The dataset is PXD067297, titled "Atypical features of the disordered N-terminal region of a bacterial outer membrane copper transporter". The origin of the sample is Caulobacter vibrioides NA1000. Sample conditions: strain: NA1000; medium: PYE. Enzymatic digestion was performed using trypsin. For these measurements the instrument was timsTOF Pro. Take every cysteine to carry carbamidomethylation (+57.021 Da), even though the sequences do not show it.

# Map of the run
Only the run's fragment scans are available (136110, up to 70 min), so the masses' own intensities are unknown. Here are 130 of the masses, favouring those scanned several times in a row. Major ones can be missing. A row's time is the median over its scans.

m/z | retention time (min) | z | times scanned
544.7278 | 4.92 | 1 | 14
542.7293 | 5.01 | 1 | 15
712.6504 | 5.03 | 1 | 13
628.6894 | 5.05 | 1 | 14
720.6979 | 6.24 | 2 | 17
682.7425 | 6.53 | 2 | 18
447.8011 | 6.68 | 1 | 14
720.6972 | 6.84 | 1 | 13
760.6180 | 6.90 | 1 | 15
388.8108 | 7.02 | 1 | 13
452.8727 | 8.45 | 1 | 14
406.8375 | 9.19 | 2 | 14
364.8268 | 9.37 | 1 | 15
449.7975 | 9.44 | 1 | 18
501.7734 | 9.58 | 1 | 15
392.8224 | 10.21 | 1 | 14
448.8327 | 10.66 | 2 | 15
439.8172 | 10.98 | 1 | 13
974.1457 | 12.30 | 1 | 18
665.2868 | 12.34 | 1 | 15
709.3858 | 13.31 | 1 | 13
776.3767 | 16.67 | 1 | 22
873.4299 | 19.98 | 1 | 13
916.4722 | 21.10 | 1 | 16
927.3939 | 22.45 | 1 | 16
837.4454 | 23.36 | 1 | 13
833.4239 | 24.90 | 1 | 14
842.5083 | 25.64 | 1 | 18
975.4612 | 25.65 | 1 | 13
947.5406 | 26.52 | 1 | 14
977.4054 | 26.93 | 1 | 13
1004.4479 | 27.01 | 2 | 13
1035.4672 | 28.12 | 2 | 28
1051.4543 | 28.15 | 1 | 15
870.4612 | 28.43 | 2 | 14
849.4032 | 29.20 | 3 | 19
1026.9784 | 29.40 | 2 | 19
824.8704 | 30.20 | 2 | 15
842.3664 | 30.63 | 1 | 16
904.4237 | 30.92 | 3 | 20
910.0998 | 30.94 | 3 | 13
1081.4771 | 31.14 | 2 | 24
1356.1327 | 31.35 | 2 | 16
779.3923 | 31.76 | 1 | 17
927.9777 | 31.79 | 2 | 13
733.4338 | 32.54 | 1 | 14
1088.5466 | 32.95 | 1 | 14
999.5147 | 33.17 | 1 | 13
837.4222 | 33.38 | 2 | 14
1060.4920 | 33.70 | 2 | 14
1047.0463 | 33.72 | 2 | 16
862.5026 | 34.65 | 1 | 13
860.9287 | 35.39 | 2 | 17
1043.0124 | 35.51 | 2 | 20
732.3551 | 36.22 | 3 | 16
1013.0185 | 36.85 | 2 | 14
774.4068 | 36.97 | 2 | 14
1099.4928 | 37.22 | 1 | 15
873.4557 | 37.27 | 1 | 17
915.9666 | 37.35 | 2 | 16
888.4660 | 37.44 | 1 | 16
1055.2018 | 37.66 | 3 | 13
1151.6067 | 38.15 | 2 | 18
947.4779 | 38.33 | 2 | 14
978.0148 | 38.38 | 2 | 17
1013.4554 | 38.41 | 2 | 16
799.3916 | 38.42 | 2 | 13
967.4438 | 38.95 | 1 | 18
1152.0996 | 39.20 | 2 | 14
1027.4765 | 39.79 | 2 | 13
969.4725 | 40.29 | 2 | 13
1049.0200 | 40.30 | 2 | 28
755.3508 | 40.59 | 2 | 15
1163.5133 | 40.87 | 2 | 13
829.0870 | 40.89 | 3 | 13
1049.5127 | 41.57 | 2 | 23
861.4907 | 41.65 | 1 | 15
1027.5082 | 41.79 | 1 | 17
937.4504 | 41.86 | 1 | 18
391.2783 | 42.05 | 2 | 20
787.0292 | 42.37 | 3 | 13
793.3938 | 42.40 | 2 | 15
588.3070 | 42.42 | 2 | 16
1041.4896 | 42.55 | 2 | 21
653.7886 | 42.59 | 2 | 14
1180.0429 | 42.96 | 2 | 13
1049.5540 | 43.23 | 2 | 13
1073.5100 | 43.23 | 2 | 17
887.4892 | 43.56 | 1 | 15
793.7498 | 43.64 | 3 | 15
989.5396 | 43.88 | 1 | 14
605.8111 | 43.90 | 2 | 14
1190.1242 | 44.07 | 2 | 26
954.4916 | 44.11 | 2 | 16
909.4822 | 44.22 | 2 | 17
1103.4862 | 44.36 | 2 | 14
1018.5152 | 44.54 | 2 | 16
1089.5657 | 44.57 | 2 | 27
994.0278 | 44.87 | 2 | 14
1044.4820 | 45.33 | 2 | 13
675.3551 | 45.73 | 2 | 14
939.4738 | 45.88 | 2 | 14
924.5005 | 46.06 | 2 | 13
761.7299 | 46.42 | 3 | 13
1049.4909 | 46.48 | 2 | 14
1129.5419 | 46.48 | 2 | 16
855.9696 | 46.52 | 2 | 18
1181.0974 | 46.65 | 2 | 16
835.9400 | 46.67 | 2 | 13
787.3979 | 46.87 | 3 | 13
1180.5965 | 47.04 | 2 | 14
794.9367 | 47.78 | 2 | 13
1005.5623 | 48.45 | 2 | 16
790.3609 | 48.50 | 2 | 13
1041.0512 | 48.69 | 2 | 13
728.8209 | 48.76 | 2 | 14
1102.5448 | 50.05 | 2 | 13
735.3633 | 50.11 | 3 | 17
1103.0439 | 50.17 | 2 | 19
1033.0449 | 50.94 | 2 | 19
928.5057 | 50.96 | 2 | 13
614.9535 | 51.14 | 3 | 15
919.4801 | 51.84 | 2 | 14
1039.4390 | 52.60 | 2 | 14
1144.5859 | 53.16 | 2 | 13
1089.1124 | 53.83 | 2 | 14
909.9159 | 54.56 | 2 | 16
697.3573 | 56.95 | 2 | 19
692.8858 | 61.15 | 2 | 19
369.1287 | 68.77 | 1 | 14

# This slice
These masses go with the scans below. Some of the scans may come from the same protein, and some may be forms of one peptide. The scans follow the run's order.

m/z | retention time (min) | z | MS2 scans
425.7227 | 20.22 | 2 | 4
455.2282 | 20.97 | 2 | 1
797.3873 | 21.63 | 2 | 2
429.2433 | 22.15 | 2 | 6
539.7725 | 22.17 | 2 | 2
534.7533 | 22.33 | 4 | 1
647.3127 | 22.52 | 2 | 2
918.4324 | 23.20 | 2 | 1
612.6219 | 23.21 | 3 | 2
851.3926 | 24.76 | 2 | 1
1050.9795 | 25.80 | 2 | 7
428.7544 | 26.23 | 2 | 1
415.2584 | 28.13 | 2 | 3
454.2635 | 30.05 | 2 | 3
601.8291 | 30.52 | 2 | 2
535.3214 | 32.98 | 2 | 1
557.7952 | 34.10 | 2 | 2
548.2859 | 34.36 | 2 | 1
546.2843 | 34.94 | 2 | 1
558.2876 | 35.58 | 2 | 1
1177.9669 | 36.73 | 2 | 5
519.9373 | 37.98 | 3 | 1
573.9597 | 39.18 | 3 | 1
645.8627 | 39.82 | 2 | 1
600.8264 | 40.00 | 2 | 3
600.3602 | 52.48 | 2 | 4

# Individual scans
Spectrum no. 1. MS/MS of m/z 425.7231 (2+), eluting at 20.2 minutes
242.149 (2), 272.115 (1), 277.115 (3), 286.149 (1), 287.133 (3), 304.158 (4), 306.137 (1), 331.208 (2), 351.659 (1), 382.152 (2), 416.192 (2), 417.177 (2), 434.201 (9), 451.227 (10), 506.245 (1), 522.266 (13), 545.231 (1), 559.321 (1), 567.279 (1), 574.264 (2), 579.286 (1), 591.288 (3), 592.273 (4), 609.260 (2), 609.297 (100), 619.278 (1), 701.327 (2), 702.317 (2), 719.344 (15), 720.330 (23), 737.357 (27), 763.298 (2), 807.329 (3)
What it could be:
  LQSAFER (99%)
Protein: Protein GrpE (grpE, B8GXP4)
Peak annotations:
| m/z | ion |
|---|---|
| 609.297 | y5 |
| 737.357 | y6 |
| 720.330 | y6-NH3 |
| 719.344 | y6-H2O |
| 522.266 | y4 |
| 451.227 | y3 |
| 434.201 | y3-NH3 |
| 304.158 | y2 |
| 592.273 | y5-NH3 |
| 287.133 | y2-NH3 |
| 277.115 | internal FE |
| 591.288 | y5-H2O |
| 242.149 | b2 |
| 286.149 | y2-H2O |

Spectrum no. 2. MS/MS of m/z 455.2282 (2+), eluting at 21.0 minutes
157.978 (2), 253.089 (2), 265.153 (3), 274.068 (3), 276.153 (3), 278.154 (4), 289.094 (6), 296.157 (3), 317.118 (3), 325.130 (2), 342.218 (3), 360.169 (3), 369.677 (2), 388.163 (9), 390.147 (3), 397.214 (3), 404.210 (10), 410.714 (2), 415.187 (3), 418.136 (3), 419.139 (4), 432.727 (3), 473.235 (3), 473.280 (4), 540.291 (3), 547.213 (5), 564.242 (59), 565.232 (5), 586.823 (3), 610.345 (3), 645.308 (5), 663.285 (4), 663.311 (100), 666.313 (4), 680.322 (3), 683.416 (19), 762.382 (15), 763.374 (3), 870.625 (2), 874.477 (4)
What it could be:
  FVVCGAEK (99%)
Protein: Acyl-acyl carrier protein synthetase (CCNA_01807, A0A0H3C7G6)
Peak annotations:
| m/z | ion |
|---|---|
| 663.311 | y6 |
| 564.242 | y5 |
| 762.382 | y7 |
| 404.210 | y4 |
| 388.163 | internal VCGA |
| 289.094 | internal CGA |
| 547.213 | y5-NH3 |
| 645.308 | y6-H2O |
| 418.136 | internal CGAE |
| 276.153 | y2 |

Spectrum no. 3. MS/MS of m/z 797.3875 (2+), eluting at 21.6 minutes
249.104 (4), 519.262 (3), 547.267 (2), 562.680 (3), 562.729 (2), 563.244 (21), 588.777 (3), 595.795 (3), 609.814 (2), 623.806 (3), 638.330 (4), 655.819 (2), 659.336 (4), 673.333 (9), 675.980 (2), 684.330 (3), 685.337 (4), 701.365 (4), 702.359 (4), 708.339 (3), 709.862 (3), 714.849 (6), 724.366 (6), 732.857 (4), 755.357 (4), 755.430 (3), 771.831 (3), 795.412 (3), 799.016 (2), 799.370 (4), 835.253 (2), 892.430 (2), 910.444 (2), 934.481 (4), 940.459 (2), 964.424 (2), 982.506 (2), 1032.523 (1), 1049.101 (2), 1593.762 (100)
What it could be:
  GDKFDPHLHQAVTE (80%)
Protein: Protein GrpE (grpE, B8GXP4), if the peptide is right
Peak annotations:
| m/z | ion |
|---|---|
| 1593.762 | p |
| 563.244 | b5 |
| 673.333 | b12++ |
| 714.849 | b13-H2O++ |
| 934.481 | y8 |
| 702.359 | y12-H2O++ |
| 249.104 | y2 |
| 623.806 | b11++ |
| 684.330 | y6 |
| 892.430 | b8-H2O |
| 547.267 | y5 |
| 910.444 | b8 |

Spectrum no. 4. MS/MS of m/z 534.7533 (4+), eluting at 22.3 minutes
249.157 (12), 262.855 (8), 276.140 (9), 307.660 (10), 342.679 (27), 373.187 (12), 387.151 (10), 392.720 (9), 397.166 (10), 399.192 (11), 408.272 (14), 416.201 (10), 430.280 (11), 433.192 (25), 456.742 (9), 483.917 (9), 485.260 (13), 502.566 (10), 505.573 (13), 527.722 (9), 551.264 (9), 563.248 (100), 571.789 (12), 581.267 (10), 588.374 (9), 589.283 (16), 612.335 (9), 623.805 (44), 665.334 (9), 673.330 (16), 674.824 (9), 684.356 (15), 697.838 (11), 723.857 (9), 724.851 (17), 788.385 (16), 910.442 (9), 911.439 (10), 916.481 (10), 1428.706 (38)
What it could be:
  GDKFDPHLHQAVTEQPSTE (90%)
Protein: Protein GrpE (grpE, B8GXP4)
Peak annotations:
| m/z | ion |
|---|---|
| 563.248 | b5 |
| 623.805 | b11++ |
| 1428.706 | b13-H2O |
| 433.192 | y4 |
| 673.330 | b12++ |
| 788.385 | b14++ |
| 684.356 | internal PHLHQA |
| 485.260 | internal PHLH |
| 416.201 | b11+++ |
| 911.439 | b8 isotope |
| 723.857 | b13++ |
| 910.442 | b8 |

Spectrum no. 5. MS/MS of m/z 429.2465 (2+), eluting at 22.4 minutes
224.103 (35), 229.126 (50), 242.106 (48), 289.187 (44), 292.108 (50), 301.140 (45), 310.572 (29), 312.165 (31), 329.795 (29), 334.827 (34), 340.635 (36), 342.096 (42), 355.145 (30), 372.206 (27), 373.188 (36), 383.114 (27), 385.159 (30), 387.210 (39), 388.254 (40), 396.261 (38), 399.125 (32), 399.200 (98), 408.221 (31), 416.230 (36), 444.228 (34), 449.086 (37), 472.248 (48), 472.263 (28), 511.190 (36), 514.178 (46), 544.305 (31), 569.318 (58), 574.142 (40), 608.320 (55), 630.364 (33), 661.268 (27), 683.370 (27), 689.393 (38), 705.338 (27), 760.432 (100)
What it could be:
  PAMVAVAAK (95%)
Protein: Protein GrpE (grpE, B8GXP4)
Peak annotations:
| m/z | ion |
|---|---|
| 760.432 | y8 |
| 399.200 | b4 |
| 569.318 | b6 |
| 289.187 | y3 |
| 388.254 | y4 |
| 689.393 | y7 |
| 373.188 | internal AMVA |
| 372.206 | y8-NH3++ |

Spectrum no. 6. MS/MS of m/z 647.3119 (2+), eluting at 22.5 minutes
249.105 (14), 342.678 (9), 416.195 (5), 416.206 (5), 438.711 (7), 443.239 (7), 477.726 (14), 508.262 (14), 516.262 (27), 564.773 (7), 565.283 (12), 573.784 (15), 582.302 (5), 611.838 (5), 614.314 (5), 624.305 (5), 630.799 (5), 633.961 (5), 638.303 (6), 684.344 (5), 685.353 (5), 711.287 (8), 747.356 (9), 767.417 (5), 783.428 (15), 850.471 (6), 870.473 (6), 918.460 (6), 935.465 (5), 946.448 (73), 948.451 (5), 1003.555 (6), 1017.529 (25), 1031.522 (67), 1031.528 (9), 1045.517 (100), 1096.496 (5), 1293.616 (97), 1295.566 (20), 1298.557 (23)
What it could be:
  FDPHLHQAVTE (99%)
Protein: Protein GrpE (grpE, B8GXP4)
Peak annotations:
| m/z | ion |
|---|---|
| 1045.517 | b9 |
| 1293.616 | p |
| 946.448 | b8 |
| 516.262 | y9++ |
| 1017.529 | a9 |
| 573.784 | b10++ |
| 249.105 | y2 |
| 565.283 | b10-NH3++ |
| 1031.528 | y9 |
| 747.356 | b6 |
| 564.773 | b10-H2O++ |
| 638.303 | p-H2O++ |
| 918.460 | a8 |
| 684.344 | y6 |

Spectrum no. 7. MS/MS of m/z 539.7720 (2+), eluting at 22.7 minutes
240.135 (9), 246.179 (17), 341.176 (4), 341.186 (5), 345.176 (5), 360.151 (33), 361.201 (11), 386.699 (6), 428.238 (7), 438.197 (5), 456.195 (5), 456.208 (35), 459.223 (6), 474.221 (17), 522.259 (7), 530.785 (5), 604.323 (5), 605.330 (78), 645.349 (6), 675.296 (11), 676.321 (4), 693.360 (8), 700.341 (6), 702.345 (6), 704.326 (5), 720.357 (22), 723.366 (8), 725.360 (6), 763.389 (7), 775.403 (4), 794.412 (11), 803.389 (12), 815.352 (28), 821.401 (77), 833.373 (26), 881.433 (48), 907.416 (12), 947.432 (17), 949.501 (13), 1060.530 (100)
What it could be:
  EKTDPFDVK (99%)
Protein: Carboxy-terminal processing protease (CCNA_03548, A0A0H3CF90)
Peak annotations:
| m/z | ion |
|---|---|
| 605.330 | y5 |
| 821.401 | y7 |
| 456.208 | b4-H2O |
| 815.352 | b7-H2O |
| 833.373 | b7 |
| 720.357 | y6 |
| 246.179 | y2 |
| 474.221 | b4 |
| 949.501 | y8 |
| 803.389 | y7-H2O |
| 240.135 | b2-H2O |
| 459.223 | internal PFDV |
| 702.345 | y6-H2O |
| 345.176 | internal KTD |
| 341.186 | b3-H2O |

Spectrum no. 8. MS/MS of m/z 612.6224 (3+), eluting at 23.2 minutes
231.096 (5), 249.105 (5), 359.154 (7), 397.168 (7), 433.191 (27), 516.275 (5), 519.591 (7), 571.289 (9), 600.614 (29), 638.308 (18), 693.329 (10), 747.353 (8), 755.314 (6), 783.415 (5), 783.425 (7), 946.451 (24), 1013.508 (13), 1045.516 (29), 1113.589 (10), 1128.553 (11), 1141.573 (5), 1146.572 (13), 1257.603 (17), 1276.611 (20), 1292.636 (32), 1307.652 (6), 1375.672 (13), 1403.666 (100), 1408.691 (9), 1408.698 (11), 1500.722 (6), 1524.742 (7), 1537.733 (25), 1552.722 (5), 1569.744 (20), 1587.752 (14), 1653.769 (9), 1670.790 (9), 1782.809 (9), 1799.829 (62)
Against scan 6, this peptide measures about 542.24 Da heavier. Shared peaks include scan 6's b6, b8, b9 and y2.
What it could be:
  FDPHLHQAVTEQPSTE (99%)
Protein: Protein GrpE (grpE, B8GXP4)
Peak annotations:
| m/z | ion |
|---|---|
| 1403.666 | b12 |
| 1045.516 | b9 |
| 433.191 | y4 |
| 946.451 | b8 |
| 1569.744 | b14-H2O |
| 638.308 | b11++ |
| 1257.603 | b11-H2O |
| 1587.752 | b14 |
| 1146.572 | b10 |
| 1375.672 | a12 |
| 1128.553 | b10-H2O |
| 693.329 | b12-H2O++ |
| 1670.790 | b15-H2O |
| 747.353 | b6 |
| 359.154 | internal TEQ |
| 1500.722 | b13 |
| 231.096 | y2-H2O |
| 249.105 | y2 |

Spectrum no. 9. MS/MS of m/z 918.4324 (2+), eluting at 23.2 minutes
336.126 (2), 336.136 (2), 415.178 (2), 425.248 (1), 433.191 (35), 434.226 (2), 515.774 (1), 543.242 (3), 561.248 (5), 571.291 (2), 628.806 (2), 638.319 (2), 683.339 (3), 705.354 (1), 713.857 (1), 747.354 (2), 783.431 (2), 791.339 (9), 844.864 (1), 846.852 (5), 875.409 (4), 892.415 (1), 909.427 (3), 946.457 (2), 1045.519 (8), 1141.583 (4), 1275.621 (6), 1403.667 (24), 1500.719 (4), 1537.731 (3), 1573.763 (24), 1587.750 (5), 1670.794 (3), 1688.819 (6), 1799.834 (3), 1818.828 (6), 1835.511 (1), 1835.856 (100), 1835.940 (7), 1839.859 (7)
The same neutral mass as scan 8, in a different charge state and at about the same time. Recurring here: scan 8's b6, b8, b9, b11++, b12, b13, b14 and y4.
What it could be:
  FDPHLHQAVTEQPSTE (99%)
Protein: Protein GrpE (grpE, B8GXP4)
Peak annotations:
| m/z | ion |
|---|---|
| 1835.856 | p |
| 433.191 | y4 |
| 1573.763 | y14 |
| 1403.667 | b12 |
| 791.339 | y7 |
| 1045.519 | b9 |
| 1688.819 | b15 |
| 1275.621 | b11 |
| 1587.750 | b14 |
| 561.248 | y5 |
| 1500.719 | b13 |
| 875.409 | b7 |
| 543.242 | y5-H2O |
| 1670.794 | b15-H2O |
| 909.427 | p-H2O++ |
| 415.178 | y4-H2O |
| 336.136 | y3 |
| 747.354 | b6 |
| 638.319 | b11++ |
| 946.457 | b8 |

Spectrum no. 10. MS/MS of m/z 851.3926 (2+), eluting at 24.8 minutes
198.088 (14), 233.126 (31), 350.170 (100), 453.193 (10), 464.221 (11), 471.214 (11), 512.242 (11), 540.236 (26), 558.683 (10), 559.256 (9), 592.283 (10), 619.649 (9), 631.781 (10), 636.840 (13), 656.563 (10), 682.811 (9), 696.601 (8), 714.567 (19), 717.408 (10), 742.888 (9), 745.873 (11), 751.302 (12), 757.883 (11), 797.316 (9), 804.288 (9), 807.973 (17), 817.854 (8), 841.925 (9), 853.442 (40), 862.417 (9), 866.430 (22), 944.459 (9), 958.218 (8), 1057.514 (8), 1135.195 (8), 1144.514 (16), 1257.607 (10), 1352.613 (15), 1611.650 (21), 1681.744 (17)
What it could be:
  GSTGPASPDAPAASANPYA (60%)
Protein: Protein GrpE (grpE, B8GXP4), if the peptide is right
Peak annotations:
| m/z | ion |
|---|---|
| 350.170 | y3 |
| 540.236 | b7-H2O |
| 1144.514 | y12 |
| 1352.613 | b16 |
| 512.242 | internal PAASAN |
| 471.214 | b6 |
| 464.221 | y4 |

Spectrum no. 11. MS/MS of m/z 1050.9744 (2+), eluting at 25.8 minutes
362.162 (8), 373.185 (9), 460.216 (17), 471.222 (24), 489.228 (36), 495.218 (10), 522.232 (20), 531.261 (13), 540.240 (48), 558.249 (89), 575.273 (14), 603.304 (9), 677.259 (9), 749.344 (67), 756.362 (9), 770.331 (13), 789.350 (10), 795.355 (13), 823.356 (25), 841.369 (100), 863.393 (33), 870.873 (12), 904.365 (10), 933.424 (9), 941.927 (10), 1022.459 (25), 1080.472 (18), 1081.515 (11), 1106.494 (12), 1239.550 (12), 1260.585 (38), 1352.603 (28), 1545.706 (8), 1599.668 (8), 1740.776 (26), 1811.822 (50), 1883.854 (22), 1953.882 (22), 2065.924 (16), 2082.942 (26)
What it could be:
  GSTGPASPDAPAASANPYAGAAAE (90%)
Protein: Protein GrpE (grpE, B8GXP4)
Peak annotations:
| m/z | ion |
|---|---|
| 841.369 | b10 |
| 558.249 | b7 |
| 749.344 | y8 |
| 1811.822 | b21 |
| 540.240 | b7-H2O |
| 1260.585 | y14 |
| 489.228 | y6 |
| 863.393 | y9 |
| 1352.603 | b16 |
| 1740.776 | b20 |
| 823.356 | b10-H2O |
| 471.222 | b6 |
| 1953.882 | b23 |
| 460.216 | internal PYAGA |
| 770.331 | b9 |

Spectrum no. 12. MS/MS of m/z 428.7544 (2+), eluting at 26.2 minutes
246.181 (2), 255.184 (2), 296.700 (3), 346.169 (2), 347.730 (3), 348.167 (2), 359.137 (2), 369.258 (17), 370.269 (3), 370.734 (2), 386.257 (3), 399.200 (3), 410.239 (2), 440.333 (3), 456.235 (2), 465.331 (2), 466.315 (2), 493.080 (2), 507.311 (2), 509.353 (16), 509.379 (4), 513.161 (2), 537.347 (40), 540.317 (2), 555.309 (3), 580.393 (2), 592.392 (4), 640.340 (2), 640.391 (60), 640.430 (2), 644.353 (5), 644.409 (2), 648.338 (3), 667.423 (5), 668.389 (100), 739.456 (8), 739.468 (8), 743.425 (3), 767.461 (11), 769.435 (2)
What it could be:
  LVRPAMVA (99%)
Protein: Protein GrpE (grpE, B8GXP4)
Peak annotations:
| m/z | ion |
|---|---|
| 668.389 | b6 |
| 640.391 | a6 |
| 537.347 | b5 |
| 369.258 | b3 |
| 509.353 | a5 |
| 767.461 | b7 |
| 644.353 | y6 |
| 743.425 | y7 |
| 456.235 | internal RPAM |
| 466.315 | b4 |

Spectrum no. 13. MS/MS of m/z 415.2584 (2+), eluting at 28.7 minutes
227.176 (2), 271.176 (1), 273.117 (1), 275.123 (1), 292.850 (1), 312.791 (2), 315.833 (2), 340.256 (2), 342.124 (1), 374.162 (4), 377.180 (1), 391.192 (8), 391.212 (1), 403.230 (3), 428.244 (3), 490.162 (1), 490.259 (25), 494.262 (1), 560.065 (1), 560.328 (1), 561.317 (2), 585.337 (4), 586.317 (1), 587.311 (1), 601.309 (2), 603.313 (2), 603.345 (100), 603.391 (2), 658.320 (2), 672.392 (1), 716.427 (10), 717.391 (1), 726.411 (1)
What it could be:
  LILVTDR (99%)
Protein: Acyl-acyl carrier protein synthetase (CCNA_01807, A0A0H3C7G6)
Peak annotations:
| m/z | ion |
|---|---|
| 603.345 | y5 |
| 490.259 | y4 |
| 716.427 | y6 |
| 391.192 | y3 |
| 374.162 | y3-NH3 |
| 585.337 | y5-H2O |
| 340.256 | b3 |
| 227.176 | b2 |
| 586.317 | y5-NH3 |
| 273.117 | y2-NH3 |

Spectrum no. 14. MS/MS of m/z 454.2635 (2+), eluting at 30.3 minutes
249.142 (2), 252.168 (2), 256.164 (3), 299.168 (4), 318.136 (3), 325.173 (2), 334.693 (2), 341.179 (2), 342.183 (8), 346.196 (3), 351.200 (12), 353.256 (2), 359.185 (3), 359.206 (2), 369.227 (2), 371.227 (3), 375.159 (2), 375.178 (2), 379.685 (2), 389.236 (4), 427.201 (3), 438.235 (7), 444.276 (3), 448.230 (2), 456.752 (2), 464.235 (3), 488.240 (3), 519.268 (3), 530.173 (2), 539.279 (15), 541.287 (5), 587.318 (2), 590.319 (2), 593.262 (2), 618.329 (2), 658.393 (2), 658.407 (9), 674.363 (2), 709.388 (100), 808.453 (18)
What it could be:
  VVGLTSFGK (99%)
Protein: Carboxy-terminal processing protease (CCNA_03548, A0A0H3CF90)
Peak annotations:
| m/z | ion |
|---|---|
| 709.388 | y7 |
| 808.453 | y8 |
| 539.279 | y5 |
| 351.200 | y3 |
| 438.235 | y4 |
| 256.164 | b3 |
| 371.227 | internal VGLT |

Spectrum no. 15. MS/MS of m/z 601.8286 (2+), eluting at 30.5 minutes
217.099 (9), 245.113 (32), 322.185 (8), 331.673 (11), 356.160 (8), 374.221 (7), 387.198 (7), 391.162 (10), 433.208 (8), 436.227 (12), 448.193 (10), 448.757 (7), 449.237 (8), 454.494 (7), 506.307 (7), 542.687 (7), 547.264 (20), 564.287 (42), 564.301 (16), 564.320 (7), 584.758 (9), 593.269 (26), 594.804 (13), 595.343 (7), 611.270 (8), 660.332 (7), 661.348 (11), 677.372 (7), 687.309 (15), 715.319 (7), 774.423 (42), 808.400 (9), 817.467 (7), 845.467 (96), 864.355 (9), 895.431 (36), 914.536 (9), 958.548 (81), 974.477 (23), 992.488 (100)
What it could be:
  AHVQQPLAIPE (99%)
Protein: Magnesium and cobalt efflux protein corC-like protein (CCNA_00369, A0A0H3C5Q3)
Peak annotations:
| m/z | ion |
|---|---|
| 845.467 | b8 |
| 958.548 | b9 |
| 774.423 | b7 |
| 564.287 | b5 |
| 245.113 | y2 |
| 547.264 | b5-NH3 |
| 436.227 | b4 |
| 661.348 | b6 |
| 817.467 | a8 |

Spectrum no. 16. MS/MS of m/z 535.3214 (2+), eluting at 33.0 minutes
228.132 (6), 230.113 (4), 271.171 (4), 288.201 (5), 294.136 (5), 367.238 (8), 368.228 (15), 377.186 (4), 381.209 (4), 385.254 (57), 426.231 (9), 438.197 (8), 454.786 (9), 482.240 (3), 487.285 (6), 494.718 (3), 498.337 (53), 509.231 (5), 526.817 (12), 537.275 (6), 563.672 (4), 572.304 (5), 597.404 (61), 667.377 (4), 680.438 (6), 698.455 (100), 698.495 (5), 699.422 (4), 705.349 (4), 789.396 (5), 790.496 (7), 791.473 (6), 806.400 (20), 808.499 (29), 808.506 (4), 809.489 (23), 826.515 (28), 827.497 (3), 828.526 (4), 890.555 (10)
What it could be:
  GSVQTVIPLR (99%)
Protein: Carboxy-terminal processing protease (CCNA_03548, A0A0H3CF90)
Peak annotations:
| m/z | ion |
|---|---|
| 698.455 | y6 |
| 597.404 | y5 |
| 385.254 | y3 |
| 498.337 | y4 |
| 826.515 | y7 |
| 809.489 | y7-NH3 |
| 368.228 | y3-NH3 |
| 454.786 | y8-NH3++ |
| 680.438 | y6-H2O |
| 228.132 | internal VQ |
| 572.304 | b6 |
| 288.201 | y2 |
| 230.113 | internal QT |
| 808.506 | y7-H2O |
| 667.377 | b7-H2O |

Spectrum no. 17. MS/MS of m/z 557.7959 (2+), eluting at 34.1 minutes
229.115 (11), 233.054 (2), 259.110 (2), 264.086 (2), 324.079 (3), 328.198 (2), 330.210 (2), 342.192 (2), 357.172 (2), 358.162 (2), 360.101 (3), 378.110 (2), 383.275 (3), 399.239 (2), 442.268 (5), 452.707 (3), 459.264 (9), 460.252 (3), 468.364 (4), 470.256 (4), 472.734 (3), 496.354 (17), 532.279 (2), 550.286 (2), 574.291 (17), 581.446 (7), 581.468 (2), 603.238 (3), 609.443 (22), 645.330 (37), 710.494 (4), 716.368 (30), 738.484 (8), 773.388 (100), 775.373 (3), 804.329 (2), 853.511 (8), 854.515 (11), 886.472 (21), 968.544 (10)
What it could be:
  DLLGAADNLGR (99%)
Protein: Protein GrpE (grpE, B8GXP4)
Peak annotations:
| m/z | ion |
|---|---|
| 773.388 | y8 |
| 645.330 | y6 |
| 716.368 | y7 |
| 886.472 | y9 |
| 574.291 | y5 |
| 229.115 | b2 |
| 459.264 | y4 |
| 442.268 | a5 |
| 470.256 | b5 |
| 328.198 | y3-NH3 |

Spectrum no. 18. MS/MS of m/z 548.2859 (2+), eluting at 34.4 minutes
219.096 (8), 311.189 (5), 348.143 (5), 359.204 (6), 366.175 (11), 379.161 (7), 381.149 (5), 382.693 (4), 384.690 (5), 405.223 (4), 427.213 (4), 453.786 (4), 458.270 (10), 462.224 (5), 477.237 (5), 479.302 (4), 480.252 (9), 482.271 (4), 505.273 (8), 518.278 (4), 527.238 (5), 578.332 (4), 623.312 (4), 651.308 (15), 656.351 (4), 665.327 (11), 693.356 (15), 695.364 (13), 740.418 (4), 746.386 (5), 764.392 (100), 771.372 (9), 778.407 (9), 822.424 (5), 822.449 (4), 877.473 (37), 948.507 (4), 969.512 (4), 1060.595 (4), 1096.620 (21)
What it could be:
  LHDIVDAIAE (99%)
Protein: Acyl-acyl carrier protein synthetase (CCNA_01807, A0A0H3C7G6)
Peak annotations:
| m/z | ion |
|---|---|
| 764.392 | b7 |
| 877.473 | b8 |
| 693.356 | b6 |
| 366.175 | b3 |
| 219.096 | y2 |
| 746.386 | b7-H2O |
| 578.332 | b5 |
| 948.507 | b9 |
| 382.693 | b7++ |

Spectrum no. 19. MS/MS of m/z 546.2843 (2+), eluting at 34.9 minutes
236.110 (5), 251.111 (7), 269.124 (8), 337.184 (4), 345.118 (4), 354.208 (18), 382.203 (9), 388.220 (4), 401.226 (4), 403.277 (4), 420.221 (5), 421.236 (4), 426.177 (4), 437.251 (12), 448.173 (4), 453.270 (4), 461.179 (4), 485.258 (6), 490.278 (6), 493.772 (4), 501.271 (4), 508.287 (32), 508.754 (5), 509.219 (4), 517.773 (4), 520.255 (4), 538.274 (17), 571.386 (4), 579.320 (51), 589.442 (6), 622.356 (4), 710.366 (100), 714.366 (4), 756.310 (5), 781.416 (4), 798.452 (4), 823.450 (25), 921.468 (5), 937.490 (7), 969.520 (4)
What it could be:
  GPNIMAGYLR (99%)
Protein: Acyl-acyl carrier protein synthetase (CCNA_01807, A0A0H3C7G6)
Peak annotations:
| m/z | ion |
|---|---|
| 710.366 | y6 |
| 579.320 | y5 |
| 508.287 | y4 |
| 823.450 | y7 |
| 382.203 | b4 |
| 269.124 | b3 |
| 251.111 | b3-H2O |
| 937.490 | y8 |
| 490.278 | y4-H2O |
| 517.773 | y9++ |

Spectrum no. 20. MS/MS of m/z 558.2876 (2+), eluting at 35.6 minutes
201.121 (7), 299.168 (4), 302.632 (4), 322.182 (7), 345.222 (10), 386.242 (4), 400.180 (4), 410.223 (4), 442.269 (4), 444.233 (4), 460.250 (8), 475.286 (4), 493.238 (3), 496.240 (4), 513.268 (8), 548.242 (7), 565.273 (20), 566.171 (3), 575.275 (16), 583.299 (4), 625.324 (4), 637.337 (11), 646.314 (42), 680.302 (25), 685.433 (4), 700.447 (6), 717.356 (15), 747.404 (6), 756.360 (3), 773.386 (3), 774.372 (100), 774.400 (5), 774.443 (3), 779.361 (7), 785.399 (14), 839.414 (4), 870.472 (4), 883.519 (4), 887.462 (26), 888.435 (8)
Against scan 17, this peptide measures about 0.98 Da heavier. Moved by the same mass: scan 17's y4 to 460.250, y5 to 575.275, y6 to 646.314, y7 to 717.356, y8 to 774.372.
What it could be:
  DLLGAADN(deam)LGR (99%)
Protein: Protein GrpE (grpE, B8GXP4)
Peak annotations:
| m/z | ion |
|---|---|
| 774.372 | y8 |
| 646.314 | y6 |
| 887.462 | y9 |
| 575.275 | y5 |
| 717.356 | y7 |
| 345.222 | y3 |
| 460.250 | y4 |
| 201.121 | a2 |
| 444.233 | y9++ |
| 756.360 | y8-H2O |

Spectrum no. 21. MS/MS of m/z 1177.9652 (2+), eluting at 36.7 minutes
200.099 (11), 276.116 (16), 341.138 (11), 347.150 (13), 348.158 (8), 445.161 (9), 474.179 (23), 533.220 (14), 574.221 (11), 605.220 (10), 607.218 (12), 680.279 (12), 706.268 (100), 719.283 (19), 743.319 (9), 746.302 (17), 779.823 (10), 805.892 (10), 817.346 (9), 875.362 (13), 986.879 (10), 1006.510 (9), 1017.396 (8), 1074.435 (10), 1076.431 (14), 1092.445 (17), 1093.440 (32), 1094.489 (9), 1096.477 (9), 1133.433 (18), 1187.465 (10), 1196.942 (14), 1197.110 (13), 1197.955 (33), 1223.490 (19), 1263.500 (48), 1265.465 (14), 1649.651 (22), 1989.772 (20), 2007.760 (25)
What it could be:
  MTDEQTPAEEMPFEADDAAQE (90%)
Protein: Protein GrpE (grpE, B8GXP4)
Peak annotations:
| m/z | ion |
|---|---|
| 706.268 | b6 |
| 1263.500 | b11 |
| 474.179 | internal TDEQ |
| 1649.651 | y15 |
| 1989.772 | y18-H2O |
| 719.283 | y7 |
| 1223.490 | y11 |
| 1092.445 | y10 |
| 276.116 | y2 |
| 533.220 | y5 |
| 347.150 | y3 |
| 605.220 | b5 |
| 1074.435 | y10-H2O |

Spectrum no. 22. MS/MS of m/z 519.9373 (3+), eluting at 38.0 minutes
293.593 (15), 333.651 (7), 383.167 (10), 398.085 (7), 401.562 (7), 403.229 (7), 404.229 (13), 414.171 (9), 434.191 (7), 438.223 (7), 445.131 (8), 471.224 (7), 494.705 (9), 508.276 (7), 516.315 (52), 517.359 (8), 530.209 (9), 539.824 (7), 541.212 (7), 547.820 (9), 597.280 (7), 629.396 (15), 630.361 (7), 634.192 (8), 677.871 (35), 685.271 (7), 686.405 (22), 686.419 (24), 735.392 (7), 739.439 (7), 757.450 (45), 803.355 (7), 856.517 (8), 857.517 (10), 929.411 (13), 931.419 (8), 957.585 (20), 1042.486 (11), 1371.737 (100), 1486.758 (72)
What it could be:
  ADGGYHTVAGLILDR (99%)
Protein: Magnesium and cobalt efflux protein corC-like protein (CCNA_00369, A0A0H3C5Q3)
Peak annotations:
| m/z | ion |
|---|---|
| 1371.737 | y13 |
| 1486.758 | y14 |
| 516.315 | y4 |
| 757.450 | y7 |
| 686.419 | y6 |
| 957.585 | y9 |
| 629.396 | y5 |
| 929.411 | b10 |
| 1042.486 | b11 |
| 547.820 | y10++ |
| 856.517 | y8 |
| 739.439 | y7-H2O |
| 403.229 | y3 |

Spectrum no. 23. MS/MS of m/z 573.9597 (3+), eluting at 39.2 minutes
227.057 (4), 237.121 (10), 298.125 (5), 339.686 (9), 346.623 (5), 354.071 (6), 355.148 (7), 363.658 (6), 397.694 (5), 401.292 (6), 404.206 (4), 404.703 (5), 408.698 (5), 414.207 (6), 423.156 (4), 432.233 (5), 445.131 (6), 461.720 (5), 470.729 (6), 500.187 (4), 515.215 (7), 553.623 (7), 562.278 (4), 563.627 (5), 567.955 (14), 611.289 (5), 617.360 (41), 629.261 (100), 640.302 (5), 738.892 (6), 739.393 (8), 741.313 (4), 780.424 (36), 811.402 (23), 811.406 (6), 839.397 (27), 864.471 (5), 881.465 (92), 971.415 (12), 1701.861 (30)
What it could be:
  DQDRNPLTYTDLIR (99%)
Protein: Acyl-acyl carrier protein synthetase (CCNA_01807, A0A0H3C7G6)
Peak annotations:
| m/z | ion |
|---|---|
| 629.261 | b5 |
| 881.465 | y7 |
| 617.360 | y5 |
| 780.424 | y6 |
| 839.397 | b7 |
| 811.402 | a7 |
| 567.955 | p-H2O+++ |
| 739.393 | y12++ isotope |
| 515.215 | b4 |
| 355.148 | b6-NH3++ |
| 470.729 | b8++ |
| 738.892 | y12++ |
| 363.658 | b6++ |
| 401.292 | y3 |
| 432.233 | y7-H2O++ |
| 461.720 | b8-H2O++ |

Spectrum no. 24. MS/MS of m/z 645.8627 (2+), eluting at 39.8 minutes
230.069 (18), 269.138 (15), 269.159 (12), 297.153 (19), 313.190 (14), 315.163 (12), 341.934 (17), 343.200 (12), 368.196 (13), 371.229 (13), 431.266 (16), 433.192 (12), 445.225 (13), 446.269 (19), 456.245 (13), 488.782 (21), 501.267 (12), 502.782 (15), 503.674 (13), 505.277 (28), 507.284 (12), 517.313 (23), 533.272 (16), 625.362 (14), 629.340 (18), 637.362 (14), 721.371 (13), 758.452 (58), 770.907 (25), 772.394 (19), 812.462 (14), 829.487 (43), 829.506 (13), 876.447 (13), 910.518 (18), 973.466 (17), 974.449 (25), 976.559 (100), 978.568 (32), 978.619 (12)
What it could be:
  GTGVFALQAGLTR (85%)
Protein: N-acetylmuramoyl-L-alanine amidase (CCNA_02650, A0A0H3CAA9)
Peak annotations:
| m/z | ion |
|---|---|
| 976.559 | y9 |
| 758.452 | y7 |
| 829.487 | y8 |
| 505.277 | a6 |
| 517.313 | y5 |
| 488.782 | y9++ |
| 297.153 | b4-H2O |
| 446.269 | y4 |
| 431.266 | internal VFAL |
| 533.272 | b6 |
| 812.462 | y8-NH3 |
| 315.163 | b4 |
| 343.200 | internal AGLT |

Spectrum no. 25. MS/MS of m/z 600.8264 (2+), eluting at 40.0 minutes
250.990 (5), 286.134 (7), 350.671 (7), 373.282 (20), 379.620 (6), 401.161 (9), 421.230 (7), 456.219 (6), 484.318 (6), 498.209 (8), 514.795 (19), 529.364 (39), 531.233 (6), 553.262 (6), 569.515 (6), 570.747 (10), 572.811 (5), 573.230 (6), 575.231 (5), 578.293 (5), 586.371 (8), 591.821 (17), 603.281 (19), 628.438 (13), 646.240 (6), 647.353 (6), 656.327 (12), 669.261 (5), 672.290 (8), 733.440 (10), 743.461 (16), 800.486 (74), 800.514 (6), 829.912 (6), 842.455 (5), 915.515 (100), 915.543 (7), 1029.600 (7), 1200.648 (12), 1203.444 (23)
What it could be:
  GDLDGDVGVLLK (99%)
Protein: Magnesium and cobalt efflux protein corC-like protein (CCNA_00369, A0A0H3C5Q3)
Peak annotations:
| m/z | ion |
|---|---|
| 915.515 | y9 |
| 800.486 | y8 |
| 529.364 | y5 |
| 373.282 | y3 |
| 514.795 | y10++ |
| 591.821 | p-H2O++ |
| 743.461 | y7 |
| 628.438 | y6 |
| 1200.648 | p |
| 401.161 | b4 |
| 672.290 | b7 |
| 286.134 | b3 |

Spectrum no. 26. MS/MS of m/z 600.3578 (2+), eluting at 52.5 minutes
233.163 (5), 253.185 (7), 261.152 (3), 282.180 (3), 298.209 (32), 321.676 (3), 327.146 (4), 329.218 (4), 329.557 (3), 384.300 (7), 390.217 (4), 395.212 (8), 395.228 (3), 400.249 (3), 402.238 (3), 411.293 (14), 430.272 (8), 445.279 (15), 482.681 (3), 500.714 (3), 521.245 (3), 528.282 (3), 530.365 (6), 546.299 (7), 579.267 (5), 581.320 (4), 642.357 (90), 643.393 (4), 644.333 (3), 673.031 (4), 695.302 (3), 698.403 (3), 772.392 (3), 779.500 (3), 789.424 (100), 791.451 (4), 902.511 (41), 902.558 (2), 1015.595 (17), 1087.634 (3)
What it could be:
  LALIFPDAIAR (99%)
Protein: Magnesium and cobalt efflux protein corC-like protein (CCNA_00369, A0A0H3C5Q3)
Peak annotations:
| m/z | ion |
|---|---|
| 789.424 | y7 |
| 642.357 | y6 |
| 902.511 | y8 |
| 298.209 | b3 |
| 1015.595 | y9 |
| 445.279 | internal ALIF |
| 411.293 | b4 |
| 395.212 | y7++ |
| 430.272 | y4 |
| 772.392 | y7-NH3 |
| 321.676 | y6++ |
| 528.282 | y5-NH3 |

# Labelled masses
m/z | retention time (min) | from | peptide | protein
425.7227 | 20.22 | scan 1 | LQSAFER | grpE
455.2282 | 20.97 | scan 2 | FVVCGAEK | Acyl-acyl carrier protein synthetase (A0A0H3C7G6)
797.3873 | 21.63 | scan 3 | GDKFDPHLHQAVTE (uncertain) | grpE, if the peptide is right
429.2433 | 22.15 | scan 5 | PAMVAVAAK | grpE
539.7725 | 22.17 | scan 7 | EKTDPFDVK | Carboxy-terminal processing protease (A0A0H3CF90)
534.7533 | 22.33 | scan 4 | GDKFDPHLHQAVTEQPSTE | grpE
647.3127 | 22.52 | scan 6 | FDPHLHQAVTE | grpE
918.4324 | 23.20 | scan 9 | FDPHLHQAVTEQPSTE | grpE
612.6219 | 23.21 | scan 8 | FDPHLHQAVTEQPSTE | grpE
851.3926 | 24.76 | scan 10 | GSTGPASPDAPAASANPYA (uncertain) | grpE, if the peptide is right
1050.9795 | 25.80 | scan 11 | GSTGPASPDAPAASANPYAGAAAE | grpE
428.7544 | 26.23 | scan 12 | LVRPAMVA | grpE
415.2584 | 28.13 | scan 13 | LILVTDR | Acyl-acyl carrier protein synthetase (A0A0H3C7G6)
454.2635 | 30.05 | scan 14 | VVGLTSFGK | Carboxy-terminal processing protease (A0A0H3CF90)
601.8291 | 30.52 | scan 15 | AHVQQPLAIPE | Magnesium and cobalt efflux protein corC-like protein (A0A0H3C5Q3)
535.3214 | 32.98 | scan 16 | GSVQTVIPLR | Carboxy-terminal processing protease (A0A0H3CF90)
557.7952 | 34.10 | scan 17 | DLLGAADNLGR | grpE
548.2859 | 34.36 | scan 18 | LHDIVDAIAE | Acyl-acyl carrier protein synthetase (A0A0H3C7G6)
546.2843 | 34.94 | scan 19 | GPNIMAGYLR | Acyl-acyl carrier protein synthetase (A0A0H3C7G6)
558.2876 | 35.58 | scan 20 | DLLGAADN(deam)LGR | grpE
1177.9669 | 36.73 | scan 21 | MTDEQTPAEEMPFEADDAAQE | grpE
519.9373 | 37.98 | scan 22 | ADGGYHTVAGLILDR | Magnesium and cobalt efflux protein corC-like protein (A0A0H3C5Q3)
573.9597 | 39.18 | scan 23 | DQDRNPLTYTDLIR | Acyl-acyl carrier protein synthetase (A0A0H3C7G6)
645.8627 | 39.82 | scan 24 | GTGVFALQAGLTR | N-acetylmuramoyl-L-alanine amidase (A0A0H3CAA9)
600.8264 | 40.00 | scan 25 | GDLDGDVGVLLK | Magnesium and cobalt efflux protein corC-like protein (A0A0H3C5Q3)
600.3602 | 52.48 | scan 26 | LALIFPDAIAR | Magnesium and cobalt efflux protein corC-like protein (A0A0H3C5Q3)

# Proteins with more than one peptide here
- Scans 1, 4, 5, 6, 8, 9, 11, 12, 17, 20 and 21: 9 peptides of Protein GrpE (grpE, B8GXP4). These scans cover residues 1-21, 68-78, 106-112, 123-141 and 161-196 of its 208 residues. Scans 3 and 10 may belong here too.
- Scans 2, 13, 18, 19 and 23: 5 peptides of Acyl-acyl carrier protein synthetase (CCNA_01807, A0A0H3C7G6). These scans cover residues 34-47, 126-135, 292-299, 370-379 and 455-461 of its 517 residues.
- Scans 7, 14 and 16: 3 peptides of Carboxy-terminal processing protease (CCNA_03548, A0A0H3CF90). These scans cover residues 169-177 and 311-329 of its 464 residues.
- Scans 15, 22, 25 and 26: 4 peptides of Magnesium and cobalt efflux protein corC-like protein (CCNA_00369, A0A0H3C5Q3). These scans cover residues 127-137, 255-266, 283-293 and 378-392 of its 437 residues.